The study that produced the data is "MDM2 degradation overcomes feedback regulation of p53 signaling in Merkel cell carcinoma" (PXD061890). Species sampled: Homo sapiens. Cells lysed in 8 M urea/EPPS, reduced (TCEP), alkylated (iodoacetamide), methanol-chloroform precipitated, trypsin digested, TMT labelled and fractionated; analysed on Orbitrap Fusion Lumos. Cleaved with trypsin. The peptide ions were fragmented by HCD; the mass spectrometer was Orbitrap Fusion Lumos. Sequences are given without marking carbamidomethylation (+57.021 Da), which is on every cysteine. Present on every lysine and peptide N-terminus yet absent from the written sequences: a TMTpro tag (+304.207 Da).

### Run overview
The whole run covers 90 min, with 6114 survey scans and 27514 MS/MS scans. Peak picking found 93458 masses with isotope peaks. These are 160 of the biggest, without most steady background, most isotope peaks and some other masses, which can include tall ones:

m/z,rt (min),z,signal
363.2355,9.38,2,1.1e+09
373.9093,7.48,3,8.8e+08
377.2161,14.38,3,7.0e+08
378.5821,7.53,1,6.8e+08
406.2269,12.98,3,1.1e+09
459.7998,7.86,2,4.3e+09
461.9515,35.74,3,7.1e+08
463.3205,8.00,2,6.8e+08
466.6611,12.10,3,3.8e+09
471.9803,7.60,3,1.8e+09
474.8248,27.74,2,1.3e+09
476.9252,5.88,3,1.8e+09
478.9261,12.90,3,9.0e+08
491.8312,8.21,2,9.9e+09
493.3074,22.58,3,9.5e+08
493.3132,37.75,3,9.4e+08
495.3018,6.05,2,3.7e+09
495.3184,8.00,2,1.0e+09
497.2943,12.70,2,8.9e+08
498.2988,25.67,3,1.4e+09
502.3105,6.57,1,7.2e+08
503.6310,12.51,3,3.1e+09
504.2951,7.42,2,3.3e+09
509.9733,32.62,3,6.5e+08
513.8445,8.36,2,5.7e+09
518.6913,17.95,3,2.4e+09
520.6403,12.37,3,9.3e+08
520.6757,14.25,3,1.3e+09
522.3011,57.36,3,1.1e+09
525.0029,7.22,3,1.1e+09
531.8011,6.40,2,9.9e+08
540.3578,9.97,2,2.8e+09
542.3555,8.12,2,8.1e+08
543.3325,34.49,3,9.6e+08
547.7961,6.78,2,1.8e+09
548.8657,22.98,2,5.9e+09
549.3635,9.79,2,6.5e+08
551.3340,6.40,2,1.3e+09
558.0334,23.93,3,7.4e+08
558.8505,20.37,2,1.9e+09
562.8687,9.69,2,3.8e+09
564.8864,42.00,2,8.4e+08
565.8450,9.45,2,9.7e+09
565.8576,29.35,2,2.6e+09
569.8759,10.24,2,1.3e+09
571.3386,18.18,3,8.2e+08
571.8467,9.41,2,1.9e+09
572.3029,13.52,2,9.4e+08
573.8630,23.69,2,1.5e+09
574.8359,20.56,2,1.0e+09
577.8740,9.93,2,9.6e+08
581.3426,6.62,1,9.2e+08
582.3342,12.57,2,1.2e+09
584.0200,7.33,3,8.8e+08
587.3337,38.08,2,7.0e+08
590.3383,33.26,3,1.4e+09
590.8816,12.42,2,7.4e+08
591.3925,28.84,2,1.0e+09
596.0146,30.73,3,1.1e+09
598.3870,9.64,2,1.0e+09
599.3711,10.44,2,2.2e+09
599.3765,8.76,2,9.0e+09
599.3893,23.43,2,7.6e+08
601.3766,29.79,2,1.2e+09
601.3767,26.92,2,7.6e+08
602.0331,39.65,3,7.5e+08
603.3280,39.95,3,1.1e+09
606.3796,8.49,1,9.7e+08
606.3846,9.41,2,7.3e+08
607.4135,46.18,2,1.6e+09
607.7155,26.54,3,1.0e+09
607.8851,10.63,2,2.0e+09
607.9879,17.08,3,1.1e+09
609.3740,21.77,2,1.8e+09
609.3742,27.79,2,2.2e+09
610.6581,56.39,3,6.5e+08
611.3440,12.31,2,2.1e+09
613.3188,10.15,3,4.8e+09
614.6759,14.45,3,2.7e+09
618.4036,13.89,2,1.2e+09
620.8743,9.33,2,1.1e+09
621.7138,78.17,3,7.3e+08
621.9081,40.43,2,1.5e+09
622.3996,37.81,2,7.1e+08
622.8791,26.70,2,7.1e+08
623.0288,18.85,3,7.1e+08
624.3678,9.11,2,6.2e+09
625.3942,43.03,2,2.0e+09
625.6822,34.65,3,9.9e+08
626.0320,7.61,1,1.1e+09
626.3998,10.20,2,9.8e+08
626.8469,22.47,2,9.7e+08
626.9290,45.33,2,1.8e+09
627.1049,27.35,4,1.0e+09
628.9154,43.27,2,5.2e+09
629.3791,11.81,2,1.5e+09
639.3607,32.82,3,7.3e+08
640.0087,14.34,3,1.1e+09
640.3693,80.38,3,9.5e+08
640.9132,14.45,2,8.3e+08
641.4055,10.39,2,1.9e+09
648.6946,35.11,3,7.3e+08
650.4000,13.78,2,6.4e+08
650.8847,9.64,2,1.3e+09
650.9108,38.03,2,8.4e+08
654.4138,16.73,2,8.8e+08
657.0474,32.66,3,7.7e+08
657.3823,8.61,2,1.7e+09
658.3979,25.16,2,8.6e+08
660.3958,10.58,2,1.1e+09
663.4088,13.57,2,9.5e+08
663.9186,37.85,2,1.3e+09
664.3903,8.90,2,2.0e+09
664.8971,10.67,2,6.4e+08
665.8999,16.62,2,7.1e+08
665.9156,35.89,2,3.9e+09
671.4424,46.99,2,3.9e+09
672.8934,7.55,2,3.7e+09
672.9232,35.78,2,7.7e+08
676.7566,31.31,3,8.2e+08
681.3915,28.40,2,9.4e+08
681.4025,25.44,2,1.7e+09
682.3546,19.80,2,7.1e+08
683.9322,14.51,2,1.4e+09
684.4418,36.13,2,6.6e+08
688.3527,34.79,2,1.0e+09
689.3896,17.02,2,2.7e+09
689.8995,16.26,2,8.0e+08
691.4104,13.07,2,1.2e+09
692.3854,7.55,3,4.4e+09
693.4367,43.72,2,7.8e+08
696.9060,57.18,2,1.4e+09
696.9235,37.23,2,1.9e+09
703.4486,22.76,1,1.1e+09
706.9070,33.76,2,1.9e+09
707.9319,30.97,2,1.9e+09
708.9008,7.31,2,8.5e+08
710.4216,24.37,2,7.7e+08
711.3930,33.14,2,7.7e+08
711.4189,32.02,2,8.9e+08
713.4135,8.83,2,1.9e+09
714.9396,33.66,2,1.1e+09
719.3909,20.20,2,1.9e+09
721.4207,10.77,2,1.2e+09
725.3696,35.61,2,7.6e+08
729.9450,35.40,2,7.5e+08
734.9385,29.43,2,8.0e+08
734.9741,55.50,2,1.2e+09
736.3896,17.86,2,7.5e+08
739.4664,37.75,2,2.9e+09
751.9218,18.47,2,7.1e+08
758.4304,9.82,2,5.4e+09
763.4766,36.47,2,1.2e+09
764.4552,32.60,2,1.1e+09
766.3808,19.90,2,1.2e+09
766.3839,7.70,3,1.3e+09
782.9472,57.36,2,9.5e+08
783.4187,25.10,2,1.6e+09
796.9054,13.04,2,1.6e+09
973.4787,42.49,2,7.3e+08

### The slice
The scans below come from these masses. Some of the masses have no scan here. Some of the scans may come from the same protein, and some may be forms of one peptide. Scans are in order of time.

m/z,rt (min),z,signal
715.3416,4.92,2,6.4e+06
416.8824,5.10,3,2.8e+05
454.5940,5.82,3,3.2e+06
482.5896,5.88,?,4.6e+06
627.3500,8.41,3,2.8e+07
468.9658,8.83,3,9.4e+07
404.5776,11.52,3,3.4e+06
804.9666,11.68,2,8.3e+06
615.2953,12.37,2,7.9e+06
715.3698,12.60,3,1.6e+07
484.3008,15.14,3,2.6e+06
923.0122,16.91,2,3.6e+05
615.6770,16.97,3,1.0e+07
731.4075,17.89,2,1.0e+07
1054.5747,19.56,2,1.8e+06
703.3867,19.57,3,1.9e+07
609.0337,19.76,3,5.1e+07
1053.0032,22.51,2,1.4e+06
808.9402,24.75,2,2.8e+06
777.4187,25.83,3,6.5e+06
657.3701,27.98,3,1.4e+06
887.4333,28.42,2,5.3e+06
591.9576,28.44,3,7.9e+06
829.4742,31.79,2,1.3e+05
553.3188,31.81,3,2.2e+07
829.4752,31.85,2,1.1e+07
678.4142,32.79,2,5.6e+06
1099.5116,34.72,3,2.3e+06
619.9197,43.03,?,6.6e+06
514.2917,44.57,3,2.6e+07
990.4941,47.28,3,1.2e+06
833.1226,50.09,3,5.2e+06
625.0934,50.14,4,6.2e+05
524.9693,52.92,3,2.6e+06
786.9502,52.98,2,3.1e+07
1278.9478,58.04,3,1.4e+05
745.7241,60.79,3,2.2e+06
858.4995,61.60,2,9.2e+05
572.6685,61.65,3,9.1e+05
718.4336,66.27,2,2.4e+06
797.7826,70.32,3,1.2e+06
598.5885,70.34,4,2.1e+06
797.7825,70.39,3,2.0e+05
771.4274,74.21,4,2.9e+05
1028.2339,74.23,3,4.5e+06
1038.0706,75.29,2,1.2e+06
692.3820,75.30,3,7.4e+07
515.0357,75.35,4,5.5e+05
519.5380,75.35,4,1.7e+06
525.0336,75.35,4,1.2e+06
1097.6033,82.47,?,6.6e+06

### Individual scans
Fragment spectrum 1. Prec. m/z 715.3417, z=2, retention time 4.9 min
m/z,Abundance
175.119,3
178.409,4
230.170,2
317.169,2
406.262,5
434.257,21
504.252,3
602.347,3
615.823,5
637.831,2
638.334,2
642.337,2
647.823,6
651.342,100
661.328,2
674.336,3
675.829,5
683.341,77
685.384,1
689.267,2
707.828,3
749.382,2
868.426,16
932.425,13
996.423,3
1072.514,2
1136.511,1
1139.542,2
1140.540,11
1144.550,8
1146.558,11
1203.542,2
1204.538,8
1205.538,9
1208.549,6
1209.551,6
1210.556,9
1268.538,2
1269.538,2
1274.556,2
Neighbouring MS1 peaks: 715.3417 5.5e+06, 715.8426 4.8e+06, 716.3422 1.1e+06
Annotated peaks:
mz,ion
175.12,y(1)
996.42,y(9)
434.26,b(1)
602.35,b(3)
749.38,b(4)
932.43,y(9)-CH4SO
685.38,b(4)-CH4SO
406.26,a(1)
683.34,precursor-CH4SO(2+)
Best candidate: EPAM[Oxidation]SM[Oxidation]NSAR (probable, 90%)
Source protein: WD repeat and HMG-box DNA-binding protein 1 (WDHD1, O75717)

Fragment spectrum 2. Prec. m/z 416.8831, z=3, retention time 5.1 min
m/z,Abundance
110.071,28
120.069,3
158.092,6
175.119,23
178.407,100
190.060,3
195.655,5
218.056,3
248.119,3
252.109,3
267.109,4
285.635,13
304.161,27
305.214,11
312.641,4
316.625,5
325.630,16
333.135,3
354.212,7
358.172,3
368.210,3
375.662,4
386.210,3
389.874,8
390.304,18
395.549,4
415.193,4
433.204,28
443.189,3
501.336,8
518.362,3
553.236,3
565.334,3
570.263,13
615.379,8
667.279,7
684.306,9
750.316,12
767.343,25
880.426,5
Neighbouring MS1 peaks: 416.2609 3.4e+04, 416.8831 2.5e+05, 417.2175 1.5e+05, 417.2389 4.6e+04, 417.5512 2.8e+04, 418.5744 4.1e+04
Annotated peaks:
mz,ion
175.12,y(1)
304.16,y(2)
433.20,y(3)
570.26,y(4)
285.64,y(4)(2+)
684.31,y(5)
565.33,b(2)
158.09,y(1)-NH3
415.19,y(3)-H2O
553.24,y(4)-NH3
667.28,y(5)-NH3
767.34,y(6)-CH4SO
501.34,b(2)-CH4SO
615.38,b(3)-CH4SO
390.30,a(1)
395.55,precursor-CH4SO(3+)
252.11,internal NH
267.11,internal HE
110.07,H immonium
305.21,whole tag
Best candidate: IM[Oxidation]NHEER (confident, 99%)
Source protein: Serine/threonine-protein kinase MRCK beta (CDC42BPB, Q9Y5S2)

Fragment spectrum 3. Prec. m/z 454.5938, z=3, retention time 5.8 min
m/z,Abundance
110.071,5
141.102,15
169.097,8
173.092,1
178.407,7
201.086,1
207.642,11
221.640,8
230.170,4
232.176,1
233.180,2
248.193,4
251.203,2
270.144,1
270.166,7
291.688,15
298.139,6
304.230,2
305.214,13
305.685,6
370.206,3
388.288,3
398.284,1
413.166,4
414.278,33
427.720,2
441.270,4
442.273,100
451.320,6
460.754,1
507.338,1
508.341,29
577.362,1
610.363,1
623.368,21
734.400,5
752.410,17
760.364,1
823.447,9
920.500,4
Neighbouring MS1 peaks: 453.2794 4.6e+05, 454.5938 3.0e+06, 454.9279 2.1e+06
Annotated peaks: none made
Best candidate: unknown

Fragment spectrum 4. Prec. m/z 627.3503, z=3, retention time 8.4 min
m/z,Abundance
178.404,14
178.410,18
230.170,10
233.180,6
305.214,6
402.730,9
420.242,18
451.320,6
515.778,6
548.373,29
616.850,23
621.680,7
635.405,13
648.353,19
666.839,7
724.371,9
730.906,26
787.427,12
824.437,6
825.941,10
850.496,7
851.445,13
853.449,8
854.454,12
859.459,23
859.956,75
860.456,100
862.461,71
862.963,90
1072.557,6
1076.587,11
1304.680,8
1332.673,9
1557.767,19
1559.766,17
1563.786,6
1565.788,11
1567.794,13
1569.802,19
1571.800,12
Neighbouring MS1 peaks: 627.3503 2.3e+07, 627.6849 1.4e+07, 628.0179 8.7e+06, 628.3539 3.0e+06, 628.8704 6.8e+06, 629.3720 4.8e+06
Annotated peaks:
mz,ion
451.32,y(1)
548.37,y(2)
635.41,y(3)
850.50,y(5)
1076.59,y(7)
616.85,y(8)(2+)
730.91,y(10)(2+)
420.24,b(1)
648.35,b(3)
402.73,b(4)(2+)
515.78,b(6)(2+)
1332.67,b(9)
666.84,b(9)(2+)
787.43,b(4)-NH3
1304.68,a(9)
621.68,precursor-NH3(3+)
305.21,whole tag
Best candidate: DLDRPESQSPK (confident, 99%)
Source protein: General transcription factor 3C polypeptide 2 (GTF3C2, Q8WUA4)

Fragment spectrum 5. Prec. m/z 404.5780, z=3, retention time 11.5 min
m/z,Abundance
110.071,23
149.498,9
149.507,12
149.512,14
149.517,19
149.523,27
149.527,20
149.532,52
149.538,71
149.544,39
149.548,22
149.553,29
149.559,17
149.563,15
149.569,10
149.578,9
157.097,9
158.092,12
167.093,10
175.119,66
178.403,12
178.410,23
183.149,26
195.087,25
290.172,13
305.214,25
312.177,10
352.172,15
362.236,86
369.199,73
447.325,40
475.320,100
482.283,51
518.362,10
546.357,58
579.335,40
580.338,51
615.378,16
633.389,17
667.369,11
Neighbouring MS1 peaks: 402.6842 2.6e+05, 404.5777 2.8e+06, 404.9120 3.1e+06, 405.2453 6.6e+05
Annotated peaks:
mz,ion
175.12,y(1)
312.18,y(2)
369.20,y(3)
482.28,y(4)
579.34,y(5)
290.17,y(5)(2+)
362.24,b(1)
475.32,b(2)
546.36,b(3)
633.39,b(4)
158.09,y(1)-NH3
352.17,y(3)-NH3
615.38,b(4)-H2O
447.33,a(2)
518.36,a(3)
167.09,internal GH-CO
195.09,internal GH
110.07,H immonium
305.21,whole tag
Best candidate: GLASPLGHR (confident, 99%)
Source protein: General transcription factor 3C polypeptide 2 (GTF3C2, Q8WUA4)

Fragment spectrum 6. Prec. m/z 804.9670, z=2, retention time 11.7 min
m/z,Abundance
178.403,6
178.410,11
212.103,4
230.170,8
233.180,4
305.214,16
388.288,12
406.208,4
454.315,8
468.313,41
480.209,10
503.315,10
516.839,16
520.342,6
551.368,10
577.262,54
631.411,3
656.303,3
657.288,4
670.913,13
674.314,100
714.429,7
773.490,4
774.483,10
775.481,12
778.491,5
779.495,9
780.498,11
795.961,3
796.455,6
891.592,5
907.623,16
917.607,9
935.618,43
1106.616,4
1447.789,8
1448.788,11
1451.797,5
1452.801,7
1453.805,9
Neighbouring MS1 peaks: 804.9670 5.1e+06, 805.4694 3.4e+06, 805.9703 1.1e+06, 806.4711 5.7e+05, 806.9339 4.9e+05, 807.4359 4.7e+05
Annotated peaks: none made
Best candidate: unknown

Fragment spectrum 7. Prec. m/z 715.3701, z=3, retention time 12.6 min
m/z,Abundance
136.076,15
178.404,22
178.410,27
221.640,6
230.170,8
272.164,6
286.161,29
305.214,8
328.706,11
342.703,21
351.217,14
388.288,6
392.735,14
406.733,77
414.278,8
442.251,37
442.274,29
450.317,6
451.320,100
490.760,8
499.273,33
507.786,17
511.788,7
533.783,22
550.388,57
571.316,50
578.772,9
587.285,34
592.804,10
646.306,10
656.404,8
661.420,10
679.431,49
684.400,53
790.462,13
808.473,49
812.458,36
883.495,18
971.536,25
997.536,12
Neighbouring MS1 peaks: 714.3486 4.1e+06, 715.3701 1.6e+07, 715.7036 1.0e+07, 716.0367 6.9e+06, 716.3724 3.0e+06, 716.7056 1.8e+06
Annotated peaks: none made
Best candidate: none found

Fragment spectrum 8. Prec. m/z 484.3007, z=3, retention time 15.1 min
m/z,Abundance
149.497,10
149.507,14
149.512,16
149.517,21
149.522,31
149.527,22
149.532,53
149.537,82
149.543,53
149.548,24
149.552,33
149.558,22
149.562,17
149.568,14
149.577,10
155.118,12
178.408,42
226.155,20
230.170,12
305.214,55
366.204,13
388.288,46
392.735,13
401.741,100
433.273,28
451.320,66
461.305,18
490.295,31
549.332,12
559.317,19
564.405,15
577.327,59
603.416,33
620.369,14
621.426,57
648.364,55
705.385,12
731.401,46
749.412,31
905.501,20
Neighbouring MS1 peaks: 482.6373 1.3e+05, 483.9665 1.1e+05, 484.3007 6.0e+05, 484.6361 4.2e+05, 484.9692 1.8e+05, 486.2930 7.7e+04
Annotated peaks: none made
Best candidate: unidentified

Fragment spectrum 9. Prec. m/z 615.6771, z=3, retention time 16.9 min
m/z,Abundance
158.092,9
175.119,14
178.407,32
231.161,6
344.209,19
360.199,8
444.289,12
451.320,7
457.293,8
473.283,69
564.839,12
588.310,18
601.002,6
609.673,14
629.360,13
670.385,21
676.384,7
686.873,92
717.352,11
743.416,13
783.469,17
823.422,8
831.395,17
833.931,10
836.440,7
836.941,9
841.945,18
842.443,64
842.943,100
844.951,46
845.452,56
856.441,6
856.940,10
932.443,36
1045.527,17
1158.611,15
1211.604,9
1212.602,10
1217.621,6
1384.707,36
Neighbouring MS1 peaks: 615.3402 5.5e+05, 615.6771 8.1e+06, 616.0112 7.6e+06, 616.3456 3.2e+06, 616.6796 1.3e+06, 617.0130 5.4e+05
Annotated peaks:
mz,ion
175.12,y(1)
360.20,y(3)
473.28,y(4)
588.31,y(5)
717.35,y(6)
831.40,y(7)
932.44,y(8)
1045.53,y(9)
1158.61,y(10)
1384.71,y(12)
231.16,b(1)(2+)
344.21,b(3)(2+)
457.29,b(5)(2+)
564.84,b(7)(2+)
629.36,b(8)(2+)
686.87,b(9)(2+)
743.42,b(10)(2+)
158.09,y(1)-NH3
670.39,b(3)-NH3
783.47,b(4)-NH3
609.67,precursor-H2O(3+)
Best candidate: RPELLTNEDLQGR (confident, 99%)
Source protein: Protein arginine N-methyltransferase 7 (PRMT7, Q9NVM4)

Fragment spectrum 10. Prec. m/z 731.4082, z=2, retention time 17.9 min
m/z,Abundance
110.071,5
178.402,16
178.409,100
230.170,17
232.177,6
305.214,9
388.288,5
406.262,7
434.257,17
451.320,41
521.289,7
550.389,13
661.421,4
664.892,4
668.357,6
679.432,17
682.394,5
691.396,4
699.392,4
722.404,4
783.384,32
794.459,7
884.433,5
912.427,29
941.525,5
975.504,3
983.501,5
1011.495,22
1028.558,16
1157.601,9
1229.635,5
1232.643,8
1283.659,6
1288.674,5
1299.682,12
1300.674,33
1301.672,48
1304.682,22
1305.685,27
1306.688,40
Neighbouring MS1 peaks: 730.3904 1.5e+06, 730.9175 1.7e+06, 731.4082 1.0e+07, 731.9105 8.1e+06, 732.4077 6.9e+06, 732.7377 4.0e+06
Annotated peaks:
mz,ion
451.32,y(1)
550.39,y(2)
679.43,y(3)
794.46,y(4)
941.53,y(5)
1028.56,y(6)
434.26,b(1)
521.29,b(2)
668.36,b(3)
783.38,b(4)
912.43,b(5)
1011.50,b(6)
661.42,y(3)-H2O
406.26,a(1)
884.43,a(5)
983.50,a(6)
722.40,precursor-H2O(2+)
305.21,whole tag
Best candidate: ESFDEVK (confident, 99%)
Source protein: GTP-binding protein Rhes (RASD2, Q96D21)

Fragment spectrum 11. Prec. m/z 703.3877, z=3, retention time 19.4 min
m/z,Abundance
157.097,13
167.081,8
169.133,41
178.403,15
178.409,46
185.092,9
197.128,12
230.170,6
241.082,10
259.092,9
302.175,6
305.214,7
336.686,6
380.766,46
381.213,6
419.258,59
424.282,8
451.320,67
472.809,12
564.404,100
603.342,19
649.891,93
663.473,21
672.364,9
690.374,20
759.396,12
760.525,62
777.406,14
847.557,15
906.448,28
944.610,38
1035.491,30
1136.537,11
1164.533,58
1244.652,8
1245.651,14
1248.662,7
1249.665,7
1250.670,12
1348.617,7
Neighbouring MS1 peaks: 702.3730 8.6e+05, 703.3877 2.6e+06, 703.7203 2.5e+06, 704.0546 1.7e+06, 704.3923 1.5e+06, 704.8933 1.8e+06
Annotated peaks:
mz,ion
451.32,y(1)
564.40,y(2)
663.47,y(3)
760.53,y(4)
380.77,y(4)(2+)
847.56,y(5)
424.28,y(5)(2+)
944.61,y(6)
472.81,y(6)(2+)
419.26,b(1)
603.34,b(3)
690.37,b(4)
777.41,b(5)
906.45,b(6)
1035.49,b(7)
1164.53,b(8)
1348.62,b(10)
672.36,b(4)-H2O
759.40,b(5)-H2O
1136.54,a(8)
157.10,internal PS-CO
167.08,internal PS-H2O
169.13,internal PV-CO
185.09,internal PS
197.13,internal PV
241.08,internal EE-H2O
259.09,internal EE
381.21,internal PSPV
305.21,whole tag
Best candidate: NPSSSEEEPSPVLK (confident, 99%)
Source protein: Isoform 5 of Synaptotagmin-like protein 2 (SYTL2, Q9HCH5-7) (or a close relative)

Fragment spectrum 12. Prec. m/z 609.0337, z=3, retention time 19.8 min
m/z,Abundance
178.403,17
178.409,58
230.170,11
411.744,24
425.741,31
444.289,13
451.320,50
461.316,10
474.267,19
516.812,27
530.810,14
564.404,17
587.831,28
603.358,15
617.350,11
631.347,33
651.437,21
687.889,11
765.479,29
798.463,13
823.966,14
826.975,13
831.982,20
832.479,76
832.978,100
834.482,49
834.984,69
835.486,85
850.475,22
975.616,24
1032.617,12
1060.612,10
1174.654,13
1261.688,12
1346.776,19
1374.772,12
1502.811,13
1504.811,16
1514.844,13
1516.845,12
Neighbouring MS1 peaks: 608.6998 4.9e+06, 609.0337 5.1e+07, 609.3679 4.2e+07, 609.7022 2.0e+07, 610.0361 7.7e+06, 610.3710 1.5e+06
Annotated peaks:
mz,ion
451.32,y(1)
564.40,y(2)
651.44,y(3)
765.48,y(4)
975.62,y(6)
461.32,b(1)
850.48,b(4)
425.74,b(4)(2+)
474.27,b(5)(2+)
1060.61,b(6)
530.81,b(6)(2+)
1174.65,b(7)
587.83,b(7)(2+)
1261.69,b(8)
631.35,b(8)(2+)
1374.77,b(9)
687.89,b(9)(2+)
1346.78,y(9)-H2O
1032.62,a(6)
603.36,precursor-NH3(3+)
Best candidate: RPYEPINSIK (confident, 99%)
Source protein: General transcription factor 3C polypeptide 2 (GTF3C2, Q8WUA4)

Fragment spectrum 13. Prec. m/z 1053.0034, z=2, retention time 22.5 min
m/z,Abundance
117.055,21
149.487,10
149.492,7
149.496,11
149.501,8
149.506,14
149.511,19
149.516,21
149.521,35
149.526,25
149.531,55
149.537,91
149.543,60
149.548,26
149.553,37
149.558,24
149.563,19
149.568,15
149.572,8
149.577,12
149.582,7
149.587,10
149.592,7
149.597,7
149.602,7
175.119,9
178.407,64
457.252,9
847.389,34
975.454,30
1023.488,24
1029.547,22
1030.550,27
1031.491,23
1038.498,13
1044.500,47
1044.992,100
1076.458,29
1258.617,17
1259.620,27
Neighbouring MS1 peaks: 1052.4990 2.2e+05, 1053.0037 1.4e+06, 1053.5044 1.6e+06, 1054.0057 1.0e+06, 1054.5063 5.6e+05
Annotated peaks:
mz,ion
175.12,y(1)
457.25,y(4)
1029.55,y(9)
1258.62,y(11)
847.39,b(4)
1076.46,b(6)
1030.55,y(9) 13C
Best candidate: NQYDNDVTVWSPQGR, carrying a sodium ion in place of a proton (+21.982 Da) at an undetermined site (possible, 40%); anything else (possible, 60%)
Source protein: Proteasome subunit alpha type-1 (PSMA1, P25786), if the peptide is right

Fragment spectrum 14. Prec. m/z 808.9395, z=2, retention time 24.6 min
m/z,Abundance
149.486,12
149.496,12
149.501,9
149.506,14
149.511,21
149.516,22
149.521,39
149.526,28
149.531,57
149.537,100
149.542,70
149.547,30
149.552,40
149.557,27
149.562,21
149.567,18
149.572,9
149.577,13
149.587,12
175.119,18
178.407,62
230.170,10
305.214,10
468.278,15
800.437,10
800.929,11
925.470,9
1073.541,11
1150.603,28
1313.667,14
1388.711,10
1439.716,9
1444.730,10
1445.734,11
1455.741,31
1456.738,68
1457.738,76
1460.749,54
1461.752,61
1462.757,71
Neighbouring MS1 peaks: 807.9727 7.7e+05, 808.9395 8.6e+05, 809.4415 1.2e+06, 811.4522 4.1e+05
Annotated peaks:
mz,ion
175.12,y(1)
468.28,b(1)
925.47,b(5)
800.44,precursor-NH3(2+)
305.21,whole tag
Best candidate: YTQNNFITGVR (probable, 90%)
Source protein: Proton-coupled zinc antiporter SLC30A9, mitochondrial (SLC30A9, Q6PML9)

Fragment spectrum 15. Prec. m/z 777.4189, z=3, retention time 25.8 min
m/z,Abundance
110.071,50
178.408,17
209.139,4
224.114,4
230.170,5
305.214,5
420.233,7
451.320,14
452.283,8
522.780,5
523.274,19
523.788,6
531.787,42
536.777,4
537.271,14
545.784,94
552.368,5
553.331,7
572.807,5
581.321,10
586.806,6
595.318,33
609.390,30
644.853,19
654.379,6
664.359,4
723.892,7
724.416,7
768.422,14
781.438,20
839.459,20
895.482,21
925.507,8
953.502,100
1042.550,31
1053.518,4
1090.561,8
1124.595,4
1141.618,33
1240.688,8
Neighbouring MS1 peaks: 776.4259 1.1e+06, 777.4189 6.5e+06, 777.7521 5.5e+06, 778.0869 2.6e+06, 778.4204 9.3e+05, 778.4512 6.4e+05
Annotated peaks:
mz,ion
451.32,y(1)
552.37,y(2)
609.39,y(3)
724.42,y(4)
781.44,y(5)
895.48,y(6)
1042.55,y(7)
1141.62,y(8)
1240.69,y(9)
452.28,b(1)
553.33,b(2)
654.38,b(3)
768.42,b(4)
839.46,b(5)
953.50,b(6)
1090.56,b(7)
545.78,b(7)(2+)
595.32,b(8)(2+)
644.85,b(9)(2+)
1124.60,y(8)-NH3
536.78,b(7)-H2O(2+)
537.27,b(7)-NH3(2+)
586.81,b(8)-NH3(2+)
925.51,a(6)
110.07,H immonium
305.21,whole tag
Best candidate: FTTNANHVVFNGDGTK (confident, 99%)
Source protein: WD repeat and HMG-box DNA-binding protein 1 (WDHD1, O75717)

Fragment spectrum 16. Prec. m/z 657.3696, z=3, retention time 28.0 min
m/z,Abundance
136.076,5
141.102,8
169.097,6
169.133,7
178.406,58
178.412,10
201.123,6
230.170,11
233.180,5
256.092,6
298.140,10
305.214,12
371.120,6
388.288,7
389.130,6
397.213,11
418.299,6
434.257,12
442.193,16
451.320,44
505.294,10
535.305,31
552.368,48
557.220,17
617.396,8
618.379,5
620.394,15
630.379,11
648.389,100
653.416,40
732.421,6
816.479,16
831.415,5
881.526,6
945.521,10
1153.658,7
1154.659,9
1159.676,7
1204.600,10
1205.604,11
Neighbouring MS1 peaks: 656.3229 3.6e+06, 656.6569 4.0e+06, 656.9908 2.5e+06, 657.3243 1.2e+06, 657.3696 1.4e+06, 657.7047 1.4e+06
Annotated peaks: none made
Best candidate: no confident match

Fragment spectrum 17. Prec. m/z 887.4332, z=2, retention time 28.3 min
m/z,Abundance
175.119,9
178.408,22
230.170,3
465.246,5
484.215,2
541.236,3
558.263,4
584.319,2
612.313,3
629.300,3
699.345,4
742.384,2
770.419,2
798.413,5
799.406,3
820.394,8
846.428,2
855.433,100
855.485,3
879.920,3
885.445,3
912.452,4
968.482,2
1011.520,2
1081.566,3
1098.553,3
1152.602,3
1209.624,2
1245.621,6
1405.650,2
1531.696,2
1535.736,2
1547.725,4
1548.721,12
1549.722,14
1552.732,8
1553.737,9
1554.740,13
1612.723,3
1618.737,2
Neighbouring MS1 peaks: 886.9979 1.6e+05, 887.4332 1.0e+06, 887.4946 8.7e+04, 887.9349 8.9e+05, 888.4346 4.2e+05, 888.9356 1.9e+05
Annotated peaks:
mz,ion
175.12,y(1)
558.26,y(5)
629.30,y(6)
742.38,y(7)
465.25,b(1)
612.31,b(2)
699.35,b(3)
798.41,b(4)
885.45,b(5)
484.22,y(4)-NH3
541.24,y(5)-NH3
912.45,y(9)-CH4SO
1011.52,y(10)-CH4SO
1098.55,y(11)-CH4SO
1245.62,y(12)-CH4SO
968.48,b(6)-CH4SO
1081.57,b(7)-CH4SO
1152.60,b(8)-CH4SO
1209.62,b(9)-CH4SO
584.32,a(2)
770.42,a(4)
855.43,precursor-CH4SO(2+)
Best candidate: CFSVSM[Oxidation]LAGPNDR (confident, 99%)
Source protein: Ubiquitin recognition factor in ER-associated degradation protein 1 (UFD1, Q92890)

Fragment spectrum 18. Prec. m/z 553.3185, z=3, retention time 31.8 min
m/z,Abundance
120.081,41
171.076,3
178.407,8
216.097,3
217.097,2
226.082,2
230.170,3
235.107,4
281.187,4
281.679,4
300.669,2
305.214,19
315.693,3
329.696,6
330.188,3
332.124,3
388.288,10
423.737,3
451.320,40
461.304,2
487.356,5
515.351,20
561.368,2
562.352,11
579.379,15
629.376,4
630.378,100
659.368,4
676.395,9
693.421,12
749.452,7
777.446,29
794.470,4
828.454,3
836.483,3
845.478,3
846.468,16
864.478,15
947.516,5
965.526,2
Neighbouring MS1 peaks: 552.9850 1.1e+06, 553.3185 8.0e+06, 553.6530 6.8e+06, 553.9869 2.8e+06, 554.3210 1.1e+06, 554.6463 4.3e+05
Annotated peaks:
mz,ion
451.32,y(1)
579.38,y(2)
693.42,y(3)
794.47,y(4)
515.35,b(2)
630.38,b(3)
777.45,b(4)
864.48,b(5)
965.53,b(6)
561.37,y(2)-H2O
562.35,y(2)-NH3
281.68,y(2)-NH3(2+)
676.40,y(3)-NH3
846.47,b(5)-H2O
947.52,b(6)-H2O
487.36,a(2)
749.45,a(4)
836.48,a(5)
216.10,internal TN
217.10,internal FS-H2O
235.11,internal FS
120.08,F immonium
305.21,whole tag
Best candidate: PLDFSTNQK (confident, 99%)
Source protein: WD repeat and HMG-box DNA-binding protein 1 (WDHD1, O75717)

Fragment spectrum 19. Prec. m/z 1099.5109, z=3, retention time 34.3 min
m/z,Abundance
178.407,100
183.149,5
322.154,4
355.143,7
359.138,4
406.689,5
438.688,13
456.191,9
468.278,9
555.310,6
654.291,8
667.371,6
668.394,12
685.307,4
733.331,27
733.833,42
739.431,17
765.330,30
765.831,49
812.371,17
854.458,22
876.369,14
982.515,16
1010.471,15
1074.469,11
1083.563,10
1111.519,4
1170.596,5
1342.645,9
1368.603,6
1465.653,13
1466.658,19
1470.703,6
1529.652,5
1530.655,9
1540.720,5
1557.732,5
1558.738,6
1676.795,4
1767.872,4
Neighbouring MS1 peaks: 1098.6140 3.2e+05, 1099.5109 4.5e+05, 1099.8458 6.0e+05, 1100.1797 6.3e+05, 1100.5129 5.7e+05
Annotated peaks:
mz,ion
322.15,y(2)
876.37,y(7)
438.69,y(7)(2+)
1074.47,y(9)
1529.65,y(13)
765.33,y(13)(2+)
468.28,b(1)
555.31,b(2)
668.39,b(3)
739.43,b(4)
854.46,b(5)
982.52,b(6)
1083.56,b(7)
1170.60,b(8)
1342.65,b(10)
1470.70,b(11)
1557.73,b(12)
1767.87,b(14)
812.37,y(7)-CH4SO
406.69,y(7)-CH4SO(2+)
1010.47,y(9)-CH4SO
1111.52,y(10)-CH4SO
1368.60,y(12)-CH4SO
1465.65,y(13)-CH4SO
733.33,y(13)-CH4SO(2+)
1540.72,b(12)-NH3
355.14,internal PPC
359.14,internal PCT
456.19,internal PPCT
654.29,internal PPCTPT
733.83,y(13)-CH4SO(2+) 13C
765.83,y(13)(2+) 13C
1466.66,y(13)-CH4SO 13C
1530.66,y(13) 13C
1558.74,b(12) 13C
Best candidate: YSLADQTSGDQSPLPPCTPTPPCAEM[Oxidation]R (confident, 99%)
Source protein: Tyrosine-protein phosphatase non-receptor type 11 (PTPN11, Q06124)

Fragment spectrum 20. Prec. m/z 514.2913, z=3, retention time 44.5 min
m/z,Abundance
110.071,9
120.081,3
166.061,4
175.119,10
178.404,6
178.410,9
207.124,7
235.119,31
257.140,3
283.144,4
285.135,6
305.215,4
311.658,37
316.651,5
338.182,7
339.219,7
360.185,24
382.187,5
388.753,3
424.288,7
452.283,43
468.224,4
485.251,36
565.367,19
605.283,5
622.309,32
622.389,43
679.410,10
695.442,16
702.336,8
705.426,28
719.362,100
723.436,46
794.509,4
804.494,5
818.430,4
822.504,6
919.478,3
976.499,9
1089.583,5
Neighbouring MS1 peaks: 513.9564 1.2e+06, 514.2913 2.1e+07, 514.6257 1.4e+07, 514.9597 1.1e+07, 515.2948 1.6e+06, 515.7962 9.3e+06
Annotated peaks:
mz,ion
175.12,y(1)
338.18,y(2)
485.25,y(3)
622.31,y(4)
311.66,y(4)(2+)
719.36,y(5)
360.19,y(5)(2+)
818.43,y(6)
919.48,y(7)
976.50,y(8)
1089.58,y(9)
452.28,b(1)
565.37,b(2)
622.39,b(3)
723.44,b(4)
822.50,b(5)
468.22,y(3)-NH3
605.28,y(4)-NH3
702.34,y(5)-NH3
705.43,b(4)-H2O
804.49,b(5)-H2O
424.29,a(1)
695.44,a(4)
794.51,a(5)
207.12,internal PH-CO
235.12,internal PH
257.14,internal HF-CO
285.14,internal HF
382.19,internal PHF
110.07,H immonium
120.08,F immonium
305.22,whole tag
Best candidate: FLGTVPHFYR (confident, 99%)
Source protein: Isoform 5 of Synaptotagmin-like protein 2 (SYTL2, Q9HCH5-7) (or a close relative)

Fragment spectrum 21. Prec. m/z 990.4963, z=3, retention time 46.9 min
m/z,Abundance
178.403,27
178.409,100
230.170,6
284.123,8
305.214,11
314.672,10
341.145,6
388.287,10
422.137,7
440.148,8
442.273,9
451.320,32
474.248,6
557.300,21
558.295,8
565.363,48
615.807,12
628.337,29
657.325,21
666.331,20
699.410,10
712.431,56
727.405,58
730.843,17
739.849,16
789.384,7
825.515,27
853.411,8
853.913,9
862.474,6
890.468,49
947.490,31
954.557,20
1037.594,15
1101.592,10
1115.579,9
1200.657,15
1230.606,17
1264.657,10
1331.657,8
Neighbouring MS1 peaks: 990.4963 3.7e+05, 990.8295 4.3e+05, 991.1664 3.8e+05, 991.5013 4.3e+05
Annotated peaks:
mz,ion
451.32,y(1)
565.36,y(2)
712.43,y(3)
825.52,y(4)
954.56,y(5)
1101.59,y(6)
1264.66,y(7)
442.27,b(1)
557.30,b(2)
628.34,b(3)
314.67,b(3)(2+)
727.41,b(4)
890.47,b(5)
947.49,b(6)
474.25,b(6)(2+)
1115.58,b(8)
558.30,b(8)(2+)
1230.61,b(9)
615.81,b(9)(2+)
1331.66,b(10)
666.33,b(10)(2+)
739.85,b(11)(2+)
789.38,b(12)(2+)
853.41,b(13)(2+)
1037.59,y(6)-CH4SO
1200.66,y(7)-CH4SO
657.33,b(10)-H2O(2+)
730.84,b(11)-H2O(2+)
699.41,a(4)
862.47,a(5)
284.12,internal PAD
341.15,internal GPAD
422.14,internal YM[Oxidation]E-H2O
440.15,internal YM[Oxidation]E
305.21,whole tag
853.91,b(13)(2+) 13C
Best candidate: HDAVYGPADTM[Oxidation]VQYM[Oxidation]ELFNK (confident, 99%)
Source protein: Mediator of RNA polymerase II transcription subunit 20 (MED20, Q9H944)

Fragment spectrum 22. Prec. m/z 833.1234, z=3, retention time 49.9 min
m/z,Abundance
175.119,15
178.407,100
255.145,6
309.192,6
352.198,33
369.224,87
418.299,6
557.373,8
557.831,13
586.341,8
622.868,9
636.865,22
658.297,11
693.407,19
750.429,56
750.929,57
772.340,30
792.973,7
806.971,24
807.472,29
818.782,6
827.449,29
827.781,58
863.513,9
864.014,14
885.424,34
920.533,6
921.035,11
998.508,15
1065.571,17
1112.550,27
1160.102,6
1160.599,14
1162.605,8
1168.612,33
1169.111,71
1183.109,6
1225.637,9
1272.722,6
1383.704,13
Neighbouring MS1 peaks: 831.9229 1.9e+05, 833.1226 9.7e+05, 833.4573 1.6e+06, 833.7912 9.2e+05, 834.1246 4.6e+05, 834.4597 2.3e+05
Annotated peaks:
mz,ion
175.12,y(1)
369.22,y(3)
658.30,y(5)
772.34,y(6)
885.42,y(7)
998.51,y(8)
1112.55,y(9)
1225.64,y(10)
1383.70,y(12)
418.30,b(1)
557.83,b(7)(2+)
586.34,b(8)(2+)
1272.72,b(9)
636.87,b(9)(2+)
693.41,b(10)(2+)
750.43,b(11)(2+)
806.97,b(12)(2+)
863.51,b(13)(2+)
920.53,b(14)(2+)
255.15,y(2)-NH3
352.20,y(3)-NH3
557.37,b(2)-NH3
827.45,precursor-NH3(3+)
750.93,b(11)(2+) 13C
807.47,b(12)(2+) 13C
827.78,precursor-NH3(3+) 13C
864.01,b(13)(2+) 13C
921.04,b(14)(2+) 13C
Best candidate: IRPLNSEGTLNLLNCEPPR (confident, 99%)
Source protein: Serine/threonine-protein kinase MRCK beta (CDC42BPB, Q9Y5S2)

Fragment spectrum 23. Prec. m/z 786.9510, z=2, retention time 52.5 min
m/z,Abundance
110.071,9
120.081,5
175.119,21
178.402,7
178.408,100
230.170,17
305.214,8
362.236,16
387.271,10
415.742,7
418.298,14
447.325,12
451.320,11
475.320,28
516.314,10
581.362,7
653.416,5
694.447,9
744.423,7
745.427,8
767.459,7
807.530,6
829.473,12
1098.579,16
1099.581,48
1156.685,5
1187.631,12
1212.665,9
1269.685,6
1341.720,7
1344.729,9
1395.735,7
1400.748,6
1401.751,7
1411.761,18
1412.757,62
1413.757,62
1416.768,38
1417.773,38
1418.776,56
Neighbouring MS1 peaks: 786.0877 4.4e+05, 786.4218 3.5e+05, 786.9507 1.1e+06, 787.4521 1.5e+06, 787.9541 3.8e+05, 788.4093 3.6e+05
Annotated peaks:
mz,ion
175.12,y(1)
387.27,y(3)
516.31,y(4)
744.42,y(6)
1098.58,y(9)
362.24,b(1)
475.32,b(2)
829.47,b(5)
447.33,a(2)
305.21,whole tag
Best candidate: GLPQEVEEIVR (confident, 99%)
Source protein: Isoform 5 of Synaptotagmin-like protein 2 (SYTL2, Q9HCH5-7) (or a close relative)

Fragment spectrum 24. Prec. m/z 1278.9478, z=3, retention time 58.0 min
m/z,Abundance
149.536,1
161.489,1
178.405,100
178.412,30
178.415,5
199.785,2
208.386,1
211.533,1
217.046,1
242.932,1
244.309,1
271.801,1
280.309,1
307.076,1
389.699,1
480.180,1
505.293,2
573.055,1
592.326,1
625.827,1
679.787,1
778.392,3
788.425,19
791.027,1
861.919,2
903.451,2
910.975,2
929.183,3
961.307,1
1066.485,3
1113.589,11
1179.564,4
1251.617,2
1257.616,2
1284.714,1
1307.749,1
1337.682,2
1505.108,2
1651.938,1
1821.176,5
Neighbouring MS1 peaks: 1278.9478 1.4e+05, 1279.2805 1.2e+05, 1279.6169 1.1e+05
Annotated peaks:
mz,ion
788.43,y(7)
903.45,y(8)
1113.59,y(10)
625.83,y(11)(2+)
1337.68,y(12)
505.29,b(2)
592.33,b(3)
778.39,b(5)
1066.49,b(7)
1179.56,b(8)
Best candidate: AESGECQLSTQNLIQM[Oxidation]AAEDSHPLDPTSQLSR at M+1 (probable, 90%)
Source protein: Isoform 5 of Synaptotagmin-like protein 2 (SYTL2, Q9HCH5-7)

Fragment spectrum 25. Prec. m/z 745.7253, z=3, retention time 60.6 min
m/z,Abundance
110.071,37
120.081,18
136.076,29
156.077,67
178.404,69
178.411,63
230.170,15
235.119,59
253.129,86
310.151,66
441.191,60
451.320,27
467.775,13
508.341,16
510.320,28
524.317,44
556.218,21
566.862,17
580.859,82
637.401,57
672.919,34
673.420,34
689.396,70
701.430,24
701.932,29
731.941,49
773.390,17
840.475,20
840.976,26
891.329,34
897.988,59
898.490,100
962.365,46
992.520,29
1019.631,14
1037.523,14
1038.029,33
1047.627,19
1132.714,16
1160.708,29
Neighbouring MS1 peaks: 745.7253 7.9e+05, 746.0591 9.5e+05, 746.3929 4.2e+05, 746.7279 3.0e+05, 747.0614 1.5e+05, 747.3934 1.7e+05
Annotated peaks:
mz,ion
156.08,y(1)
253.13,y(2)
310.15,y(3)
441.19,y(4)
556.22,y(5)
891.33,y(8)
962.37,y(9)
467.78,b(6)(2+)
1047.63,b(7)
524.32,b(7)(2+)
1160.71,b(8)
580.86,b(8)(2+)
637.40,b(9)(2+)
672.92,b(10)(2+)
701.43,b(11)(2+)
840.48,b(13)(2+)
897.99,b(14)(2+)
235.12,y(2)-H2O
1019.63,a(7)
1132.71,a(8)
110.07,H immonium
136.08,Y immonium
673.42,b(10)(2+) 13C
701.93,b(11)(2+) 13C
840.98,b(13)(2+) 13C
898.49,b(14)(2+) 13C
Best candidate: RPYGVGLLIAGYDDMGPH (confident, 99%)
Source protein: Proteasome subunit alpha type-1 (PSMA1, P25786)

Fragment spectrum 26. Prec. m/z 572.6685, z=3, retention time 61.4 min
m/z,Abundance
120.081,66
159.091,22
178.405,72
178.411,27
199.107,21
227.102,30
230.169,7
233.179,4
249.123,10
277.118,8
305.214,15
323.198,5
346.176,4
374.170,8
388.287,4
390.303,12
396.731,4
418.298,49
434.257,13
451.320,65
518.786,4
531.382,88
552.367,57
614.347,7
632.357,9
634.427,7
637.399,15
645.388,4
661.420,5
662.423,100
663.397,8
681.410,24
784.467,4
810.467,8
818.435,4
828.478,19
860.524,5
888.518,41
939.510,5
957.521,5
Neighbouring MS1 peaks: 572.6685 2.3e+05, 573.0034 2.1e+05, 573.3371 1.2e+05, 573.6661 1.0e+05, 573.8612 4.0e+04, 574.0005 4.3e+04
Annotated peaks:
mz,ion
451.32,y(1)
552.37,y(2)
681.41,y(3)
828.48,y(4)
957.52,y(5)
418.30,b(1)
531.38,b(2)
662.42,b(3)
888.52,b(5)
663.40,y(3)-H2O
810.47,y(4)-H2O
939.51,y(5)-H2O
518.79,y(6)-H2O(2+)
390.30,a(1)
634.43,a(3)
860.52,a(5)
199.11,internal PE-CO
227.10,internal PE
249.12,internal EF-CO
277.12,internal EF
374.17,internal PEF
120.08,F immonium
305.21,whole tag
Best candidate: IIMPEFETK (confident, 99%)
Source protein: Tyrosine-protein phosphatase non-receptor type 11 (PTPN11, Q06124)

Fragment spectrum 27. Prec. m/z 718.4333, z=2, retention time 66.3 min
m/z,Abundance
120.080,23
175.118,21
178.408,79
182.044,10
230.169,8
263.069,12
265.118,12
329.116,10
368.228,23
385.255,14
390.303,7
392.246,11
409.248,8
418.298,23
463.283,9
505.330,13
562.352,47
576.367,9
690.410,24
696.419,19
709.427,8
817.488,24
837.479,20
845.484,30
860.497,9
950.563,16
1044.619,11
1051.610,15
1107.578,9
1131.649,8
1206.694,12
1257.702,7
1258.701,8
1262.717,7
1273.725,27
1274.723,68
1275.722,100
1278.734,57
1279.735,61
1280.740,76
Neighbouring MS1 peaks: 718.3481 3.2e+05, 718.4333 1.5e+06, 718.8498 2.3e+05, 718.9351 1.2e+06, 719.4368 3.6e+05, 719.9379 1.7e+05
Annotated peaks:
mz,ion
175.12,y(1)
385.26,y(3)
860.50,y(7)
1044.62,y(9)
392.25,b(1)
463.28,b(2)
576.37,b(3)
690.41,b(4)
837.48,b(5)
950.56,b(6)
1051.61,b(7)
368.23,y(3)-NH3
709.43,precursor-H2O(2+)
120.08,F immonium
Best candidate: SALNFLTPLR (confident, 99%)
Source protein: Endophilin-B1 (SH3GLB1, Q9Y371)

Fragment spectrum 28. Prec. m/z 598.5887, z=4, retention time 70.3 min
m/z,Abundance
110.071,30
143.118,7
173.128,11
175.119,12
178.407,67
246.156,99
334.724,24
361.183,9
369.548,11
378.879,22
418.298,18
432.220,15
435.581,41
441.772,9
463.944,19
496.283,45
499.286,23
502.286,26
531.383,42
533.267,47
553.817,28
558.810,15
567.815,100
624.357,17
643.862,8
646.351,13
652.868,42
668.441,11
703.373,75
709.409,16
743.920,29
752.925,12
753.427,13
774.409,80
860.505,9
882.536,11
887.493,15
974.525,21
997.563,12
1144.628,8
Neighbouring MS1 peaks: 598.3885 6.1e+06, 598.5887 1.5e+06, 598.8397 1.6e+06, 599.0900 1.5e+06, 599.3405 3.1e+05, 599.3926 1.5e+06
Annotated peaks:
mz,ion
175.12,y(1)
246.16,y(2)
361.18,y(3)
432.22,y(4)
533.27,y(5)
646.35,y(6)
703.37,y(7)
774.41,y(8)
887.49,y(9)
974.53,y(10)
1144.63,y(12)
418.30,b(1)
531.38,b(2)
668.44,b(3)
334.72,b(3)(2+)
882.54,b(5)
441.77,b(5)(2+)
997.56,b(6)
499.29,b(6)(2+)
567.82,b(7)(2+)
378.88,b(7)(3+)
624.36,b(8)(2+)
652.87,b(9)(2+)
435.58,b(9)(3+)
709.41,b(10)(2+)
752.93,b(11)(2+)
502.29,b(11)(3+)
558.81,b(7)-H2O(2+)
643.86,b(9)-H2O(2+)
743.92,b(11)-H2O(2+)
110.07,H immonium
753.43,b(11)(2+) 13C
Best candidate: ILHVDN[Deamidated]HIGISIAGLTADAR (confident, 99%)
Source protein: Proteasome subunit alpha type-1 (PSMA1, P25786)

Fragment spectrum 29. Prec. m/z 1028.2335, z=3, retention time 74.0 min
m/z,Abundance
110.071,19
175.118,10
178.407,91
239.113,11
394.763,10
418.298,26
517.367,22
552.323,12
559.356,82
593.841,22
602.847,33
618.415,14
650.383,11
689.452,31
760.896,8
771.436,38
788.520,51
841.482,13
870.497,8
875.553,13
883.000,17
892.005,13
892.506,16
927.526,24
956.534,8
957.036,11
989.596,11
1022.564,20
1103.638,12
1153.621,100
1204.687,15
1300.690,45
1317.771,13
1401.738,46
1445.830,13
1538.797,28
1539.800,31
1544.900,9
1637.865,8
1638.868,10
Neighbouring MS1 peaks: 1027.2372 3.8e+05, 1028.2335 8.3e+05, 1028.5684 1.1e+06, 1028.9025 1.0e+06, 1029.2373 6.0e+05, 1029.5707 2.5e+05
Annotated peaks:
mz,ion
175.12,y(1)
559.36,y(5)
771.44,y(7)
870.50,y(8)
927.53,y(9)
1153.62,y(11)
1300.69,y(12)
1401.74,y(13)
1538.80,y(14)
1637.87,y(15)
418.30,b(1)
517.37,b(2)
618.42,b(3)
689.45,b(4)
788.52,b(5)
875.55,b(6)
989.60,b(7)
1103.64,b(8)
1204.69,b(9)
1317.77,b(10)
1445.83,b(11)
1544.90,b(12)
841.48,b(13)(2+)
892.01,b(14)(2+)
760.90,y(14)-H2O(2+)
883.00,b(14)-H2O(2+)
956.53,b(15)-H2O(2+)
1022.56,precursor-NH3(3+)
239.11,internal HT
110.07,H immonium
892.51,b(14)(2+) 13C
957.04,b(15)-H2O(2+) 13C
1539.80,y(14) 13C
1638.87,y(15) 13C
Best candidate: LVTAVSNNTIQVHTFPEGVPDGILTR (confident, 99%)
Source protein: WD repeat and HMG-box DNA-binding protein 1 (WDHD1, O75717)

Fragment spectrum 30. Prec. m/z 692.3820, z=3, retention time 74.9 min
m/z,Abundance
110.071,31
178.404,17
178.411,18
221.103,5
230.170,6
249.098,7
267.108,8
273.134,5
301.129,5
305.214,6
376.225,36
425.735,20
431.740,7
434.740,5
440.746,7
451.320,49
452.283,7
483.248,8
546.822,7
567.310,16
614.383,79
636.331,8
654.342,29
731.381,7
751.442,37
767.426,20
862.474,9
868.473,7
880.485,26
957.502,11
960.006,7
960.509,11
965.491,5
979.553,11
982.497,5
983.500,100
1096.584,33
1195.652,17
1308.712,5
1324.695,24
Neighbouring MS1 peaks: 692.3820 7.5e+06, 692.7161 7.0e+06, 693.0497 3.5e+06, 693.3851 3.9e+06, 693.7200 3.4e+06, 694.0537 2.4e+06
Annotated peaks:
mz,ion
451.32,y(1)
614.38,y(2)
751.44,y(3)
376.23,y(3)(2+)
880.49,y(4)
440.75,y(4)(2+)
979.55,y(5)
546.82,y(6)(2+)
1308.71,y(8)
452.28,b(1)
567.31,b(2)
654.34,b(3)
767.43,b(4)
868.47,b(5)
983.50,b(6)
1096.58,b(7)
1195.65,b(8)
1324.70,b(9)
731.38,b(10)(2+)
862.47,y(4)-H2O
431.74,y(4)-H2O(2+)
636.33,b(3)-H2O
965.49,b(6)-H2O
249.10,internal EH-H2O
267.11,internal EH
273.13,internal HY-CO
301.13,internal HY
110.07,H immonium
305.21,whole tag
Best candidate: FDSLTDLVEHYK (confident, 99%)
Source protein: Tyrosine-protein phosphatase non-receptor type 11 (PTPN11, Q06124)

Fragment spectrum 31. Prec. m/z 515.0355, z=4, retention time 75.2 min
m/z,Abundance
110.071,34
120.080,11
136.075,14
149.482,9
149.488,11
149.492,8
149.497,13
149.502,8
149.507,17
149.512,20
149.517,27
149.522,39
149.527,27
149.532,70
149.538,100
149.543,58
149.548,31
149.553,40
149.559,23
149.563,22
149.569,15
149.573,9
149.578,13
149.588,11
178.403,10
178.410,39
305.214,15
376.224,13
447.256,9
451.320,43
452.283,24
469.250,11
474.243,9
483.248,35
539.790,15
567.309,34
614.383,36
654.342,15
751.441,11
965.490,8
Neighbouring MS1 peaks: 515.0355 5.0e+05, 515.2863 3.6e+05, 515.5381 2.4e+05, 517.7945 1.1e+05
Compared with scan 30, this peptide measures about 18.01 Da lighter. Recurring here: scan 30's b(1), b(2), b(3), y(1), y(2), y(3) and y(3)(2+). Moved by the same mass: that scan's b(6) to 965.49.
Annotated peaks:
mz,ion
451.32,y(1)
614.38,y(2)
751.44,y(3)
376.22,y(3)(2+)
452.28,b(1)
567.31,b(2)
654.34,b(3)
965.49,b(6)
110.07,H immonium
120.08,F immonium
136.08,Y immonium
305.21,whole tag
Best candidate: FDSLT[Dehydrated]DLVEHYK (possible, 55%); FDSLTD[Dehydrated]LVEHYK (unlikely, 30%); anything else (unlikely, 15%)
Source protein: Tyrosine-protein phosphatase non-receptor type 11 (PTPN11, Q06124)

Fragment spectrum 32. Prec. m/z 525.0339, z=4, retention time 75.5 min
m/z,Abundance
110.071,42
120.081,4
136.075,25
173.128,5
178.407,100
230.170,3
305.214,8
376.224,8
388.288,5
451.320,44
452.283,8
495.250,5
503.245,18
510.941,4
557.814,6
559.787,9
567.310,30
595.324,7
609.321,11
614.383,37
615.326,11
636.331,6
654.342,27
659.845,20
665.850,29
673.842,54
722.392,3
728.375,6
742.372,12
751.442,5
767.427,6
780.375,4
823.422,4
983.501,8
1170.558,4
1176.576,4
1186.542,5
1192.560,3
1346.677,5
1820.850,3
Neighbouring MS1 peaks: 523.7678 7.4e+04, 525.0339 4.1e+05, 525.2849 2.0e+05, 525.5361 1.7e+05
Annotated peaks: none made
Best candidate: unidentified

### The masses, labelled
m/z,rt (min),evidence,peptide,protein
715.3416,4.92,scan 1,EPAM[Oxidation]SM[Oxidation]NSAR,WDHD1
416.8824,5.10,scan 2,IM[Oxidation]NHEER,CDC42BPB
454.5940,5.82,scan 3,unlabelled,-
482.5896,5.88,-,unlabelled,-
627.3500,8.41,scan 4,DLDRPESQSPK,GTF3C2
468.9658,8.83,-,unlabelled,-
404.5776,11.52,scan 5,GLASPLGHR,GTF3C2
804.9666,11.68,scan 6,unlabelled,-
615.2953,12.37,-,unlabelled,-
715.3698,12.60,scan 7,unlabelled,-
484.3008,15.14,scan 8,unlabelled,-
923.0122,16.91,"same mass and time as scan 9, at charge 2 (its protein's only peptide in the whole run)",RPELLTNEDLQGR,PRMT7 (rests on one peptide)
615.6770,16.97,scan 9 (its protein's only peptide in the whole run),RPELLTNEDLQGR,PRMT7 (rests on one peptide)
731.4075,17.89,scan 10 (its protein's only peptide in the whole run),ESFDEVK,RASD2 (rests on one peptide)
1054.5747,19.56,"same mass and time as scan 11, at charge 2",NPSSSEEEPSPVLK,SYTL2 (or a close relative)
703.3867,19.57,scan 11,NPSSSEEEPSPVLK,SYTL2 (or a close relative)
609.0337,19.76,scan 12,RPYEPINSIK,GTF3C2
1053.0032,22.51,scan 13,NQYDNDVTVWSPQGR + a sodium ion in place of a proton (+21.982 Da) (site open) (only a guess),"PSMA1, if the peptide is right"
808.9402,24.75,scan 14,YTQNNFITGVR,SLC30A9
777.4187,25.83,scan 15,FTTNANHVVFNGDGTK,WDHD1
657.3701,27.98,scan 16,unlabelled,-
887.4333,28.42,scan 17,CFSVSM[Oxidation]LAGPNDR,UFD1
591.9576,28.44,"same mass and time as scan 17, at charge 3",CFSVSM[Oxidation]LAGPNDR,UFD1
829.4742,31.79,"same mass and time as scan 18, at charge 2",PLDFSTNQK,WDHD1
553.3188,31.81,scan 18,PLDFSTNQK,WDHD1
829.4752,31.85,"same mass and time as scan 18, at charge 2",PLDFSTNQK,WDHD1
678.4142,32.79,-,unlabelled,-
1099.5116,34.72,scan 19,YSLADQTSGDQSPLPPCTPTPPCAEM[Oxidation]R,PTPN11
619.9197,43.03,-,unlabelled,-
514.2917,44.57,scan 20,FLGTVPHFYR,SYTL2 (or a close relative)
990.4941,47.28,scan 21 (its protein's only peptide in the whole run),HDAVYGPADTM[Oxidation]VQYM[Oxidation]ELFNK,MED20 (rests on one peptide)
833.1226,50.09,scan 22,IRPLNSEGTLNLLNCEPPR,CDC42BPB
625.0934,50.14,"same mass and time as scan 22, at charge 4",IRPLNSEGTLNLLNCEPPR,CDC42BPB
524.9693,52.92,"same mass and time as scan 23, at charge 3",GLPQEVEEIVR,SYTL2 (or a close relative)
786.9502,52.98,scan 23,GLPQEVEEIVR,SYTL2 (or a close relative)
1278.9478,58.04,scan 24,AESGECQLSTQNLIQM[Oxidation]AAEDSHPLDPTSQLSR at M+1,SYTL2
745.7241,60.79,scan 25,RPYGVGLLIAGYDDMGPH,PSMA1
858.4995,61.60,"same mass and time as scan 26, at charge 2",IIMPEFETK,PTPN11
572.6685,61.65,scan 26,IIMPEFETK,PTPN11
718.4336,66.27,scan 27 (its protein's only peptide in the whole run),SALNFLTPLR,SH3GLB1 (rests on one peptide)
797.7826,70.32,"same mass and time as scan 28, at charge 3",ILHVDN[Deamidated]HIGISIAGLTADAR,PSMA1
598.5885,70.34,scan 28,ILHVDN[Deamidated]HIGISIAGLTADAR,PSMA1
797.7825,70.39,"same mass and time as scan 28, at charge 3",ILHVDN[Deamidated]HIGISIAGLTADAR,PSMA1
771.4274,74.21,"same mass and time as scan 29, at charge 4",LVTAVSNNTIQVHTFPEGVPDGILTR,WDHD1
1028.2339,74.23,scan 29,LVTAVSNNTIQVHTFPEGVPDGILTR,WDHD1
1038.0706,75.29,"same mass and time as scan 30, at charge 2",FDSLTDLVEHYK,PTPN11
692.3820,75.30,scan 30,FDSLTDLVEHYK,PTPN11
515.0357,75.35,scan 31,FDSLT[Dehydrated]DLVEHYK (site uncertain),PTPN11
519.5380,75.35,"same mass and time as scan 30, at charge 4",FDSLTDLVEHYK,PTPN11
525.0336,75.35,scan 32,unlabelled,-
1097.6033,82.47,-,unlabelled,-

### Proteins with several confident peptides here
- Scans 1, 15, 18 and 29: 4 peptides of WD repeat and HMG-box DNA-binding protein 1 (WDHD1, O75717). These scans cover residues 67-108, 922-931 and 1112-1120 of its 1129 residues.
- Scans 2 and 22: 2 peptides of Serine/threonine-protein kinase MRCK beta (CDC42BPB, Q9Y5S2). These scans cover residues 293-299 and 1503-1521 of its 1711 residues.
- Scans 4, 5 and 12: 3 peptides of General transcription factor 3C polypeptide 2 (GTF3C2, Q8WUA4). These scans cover residues 159-169, 645-654 and 868-876 of its 911 residues.
- Scans 11, 20, 23 and 24: 4 peptides of Isoform 5 of Synaptotagmin-like protein 2 (SYTL2, Q9HCH5-7). These scans cover residues 319-350, 507-517, 637-646 and 806-819 of its 1256 residues. 3 of the peptides could also come from a close relative.
- Scans 19, 26, 30 and 31: 3 peptides of Tyrosine-protein phosphatase non-receptor type 11 (PTPN11, Q06124). These scans cover residues 187-198, 309-317 and 547-573 of its 593 residues.
- Scans 25 and 28: 2 peptides of Proteasome subunit alpha type-1 (PSMA1, P25786). These scans cover residues 63-82 and 126-143 of its 263 residues. Scan 13 may belong here too.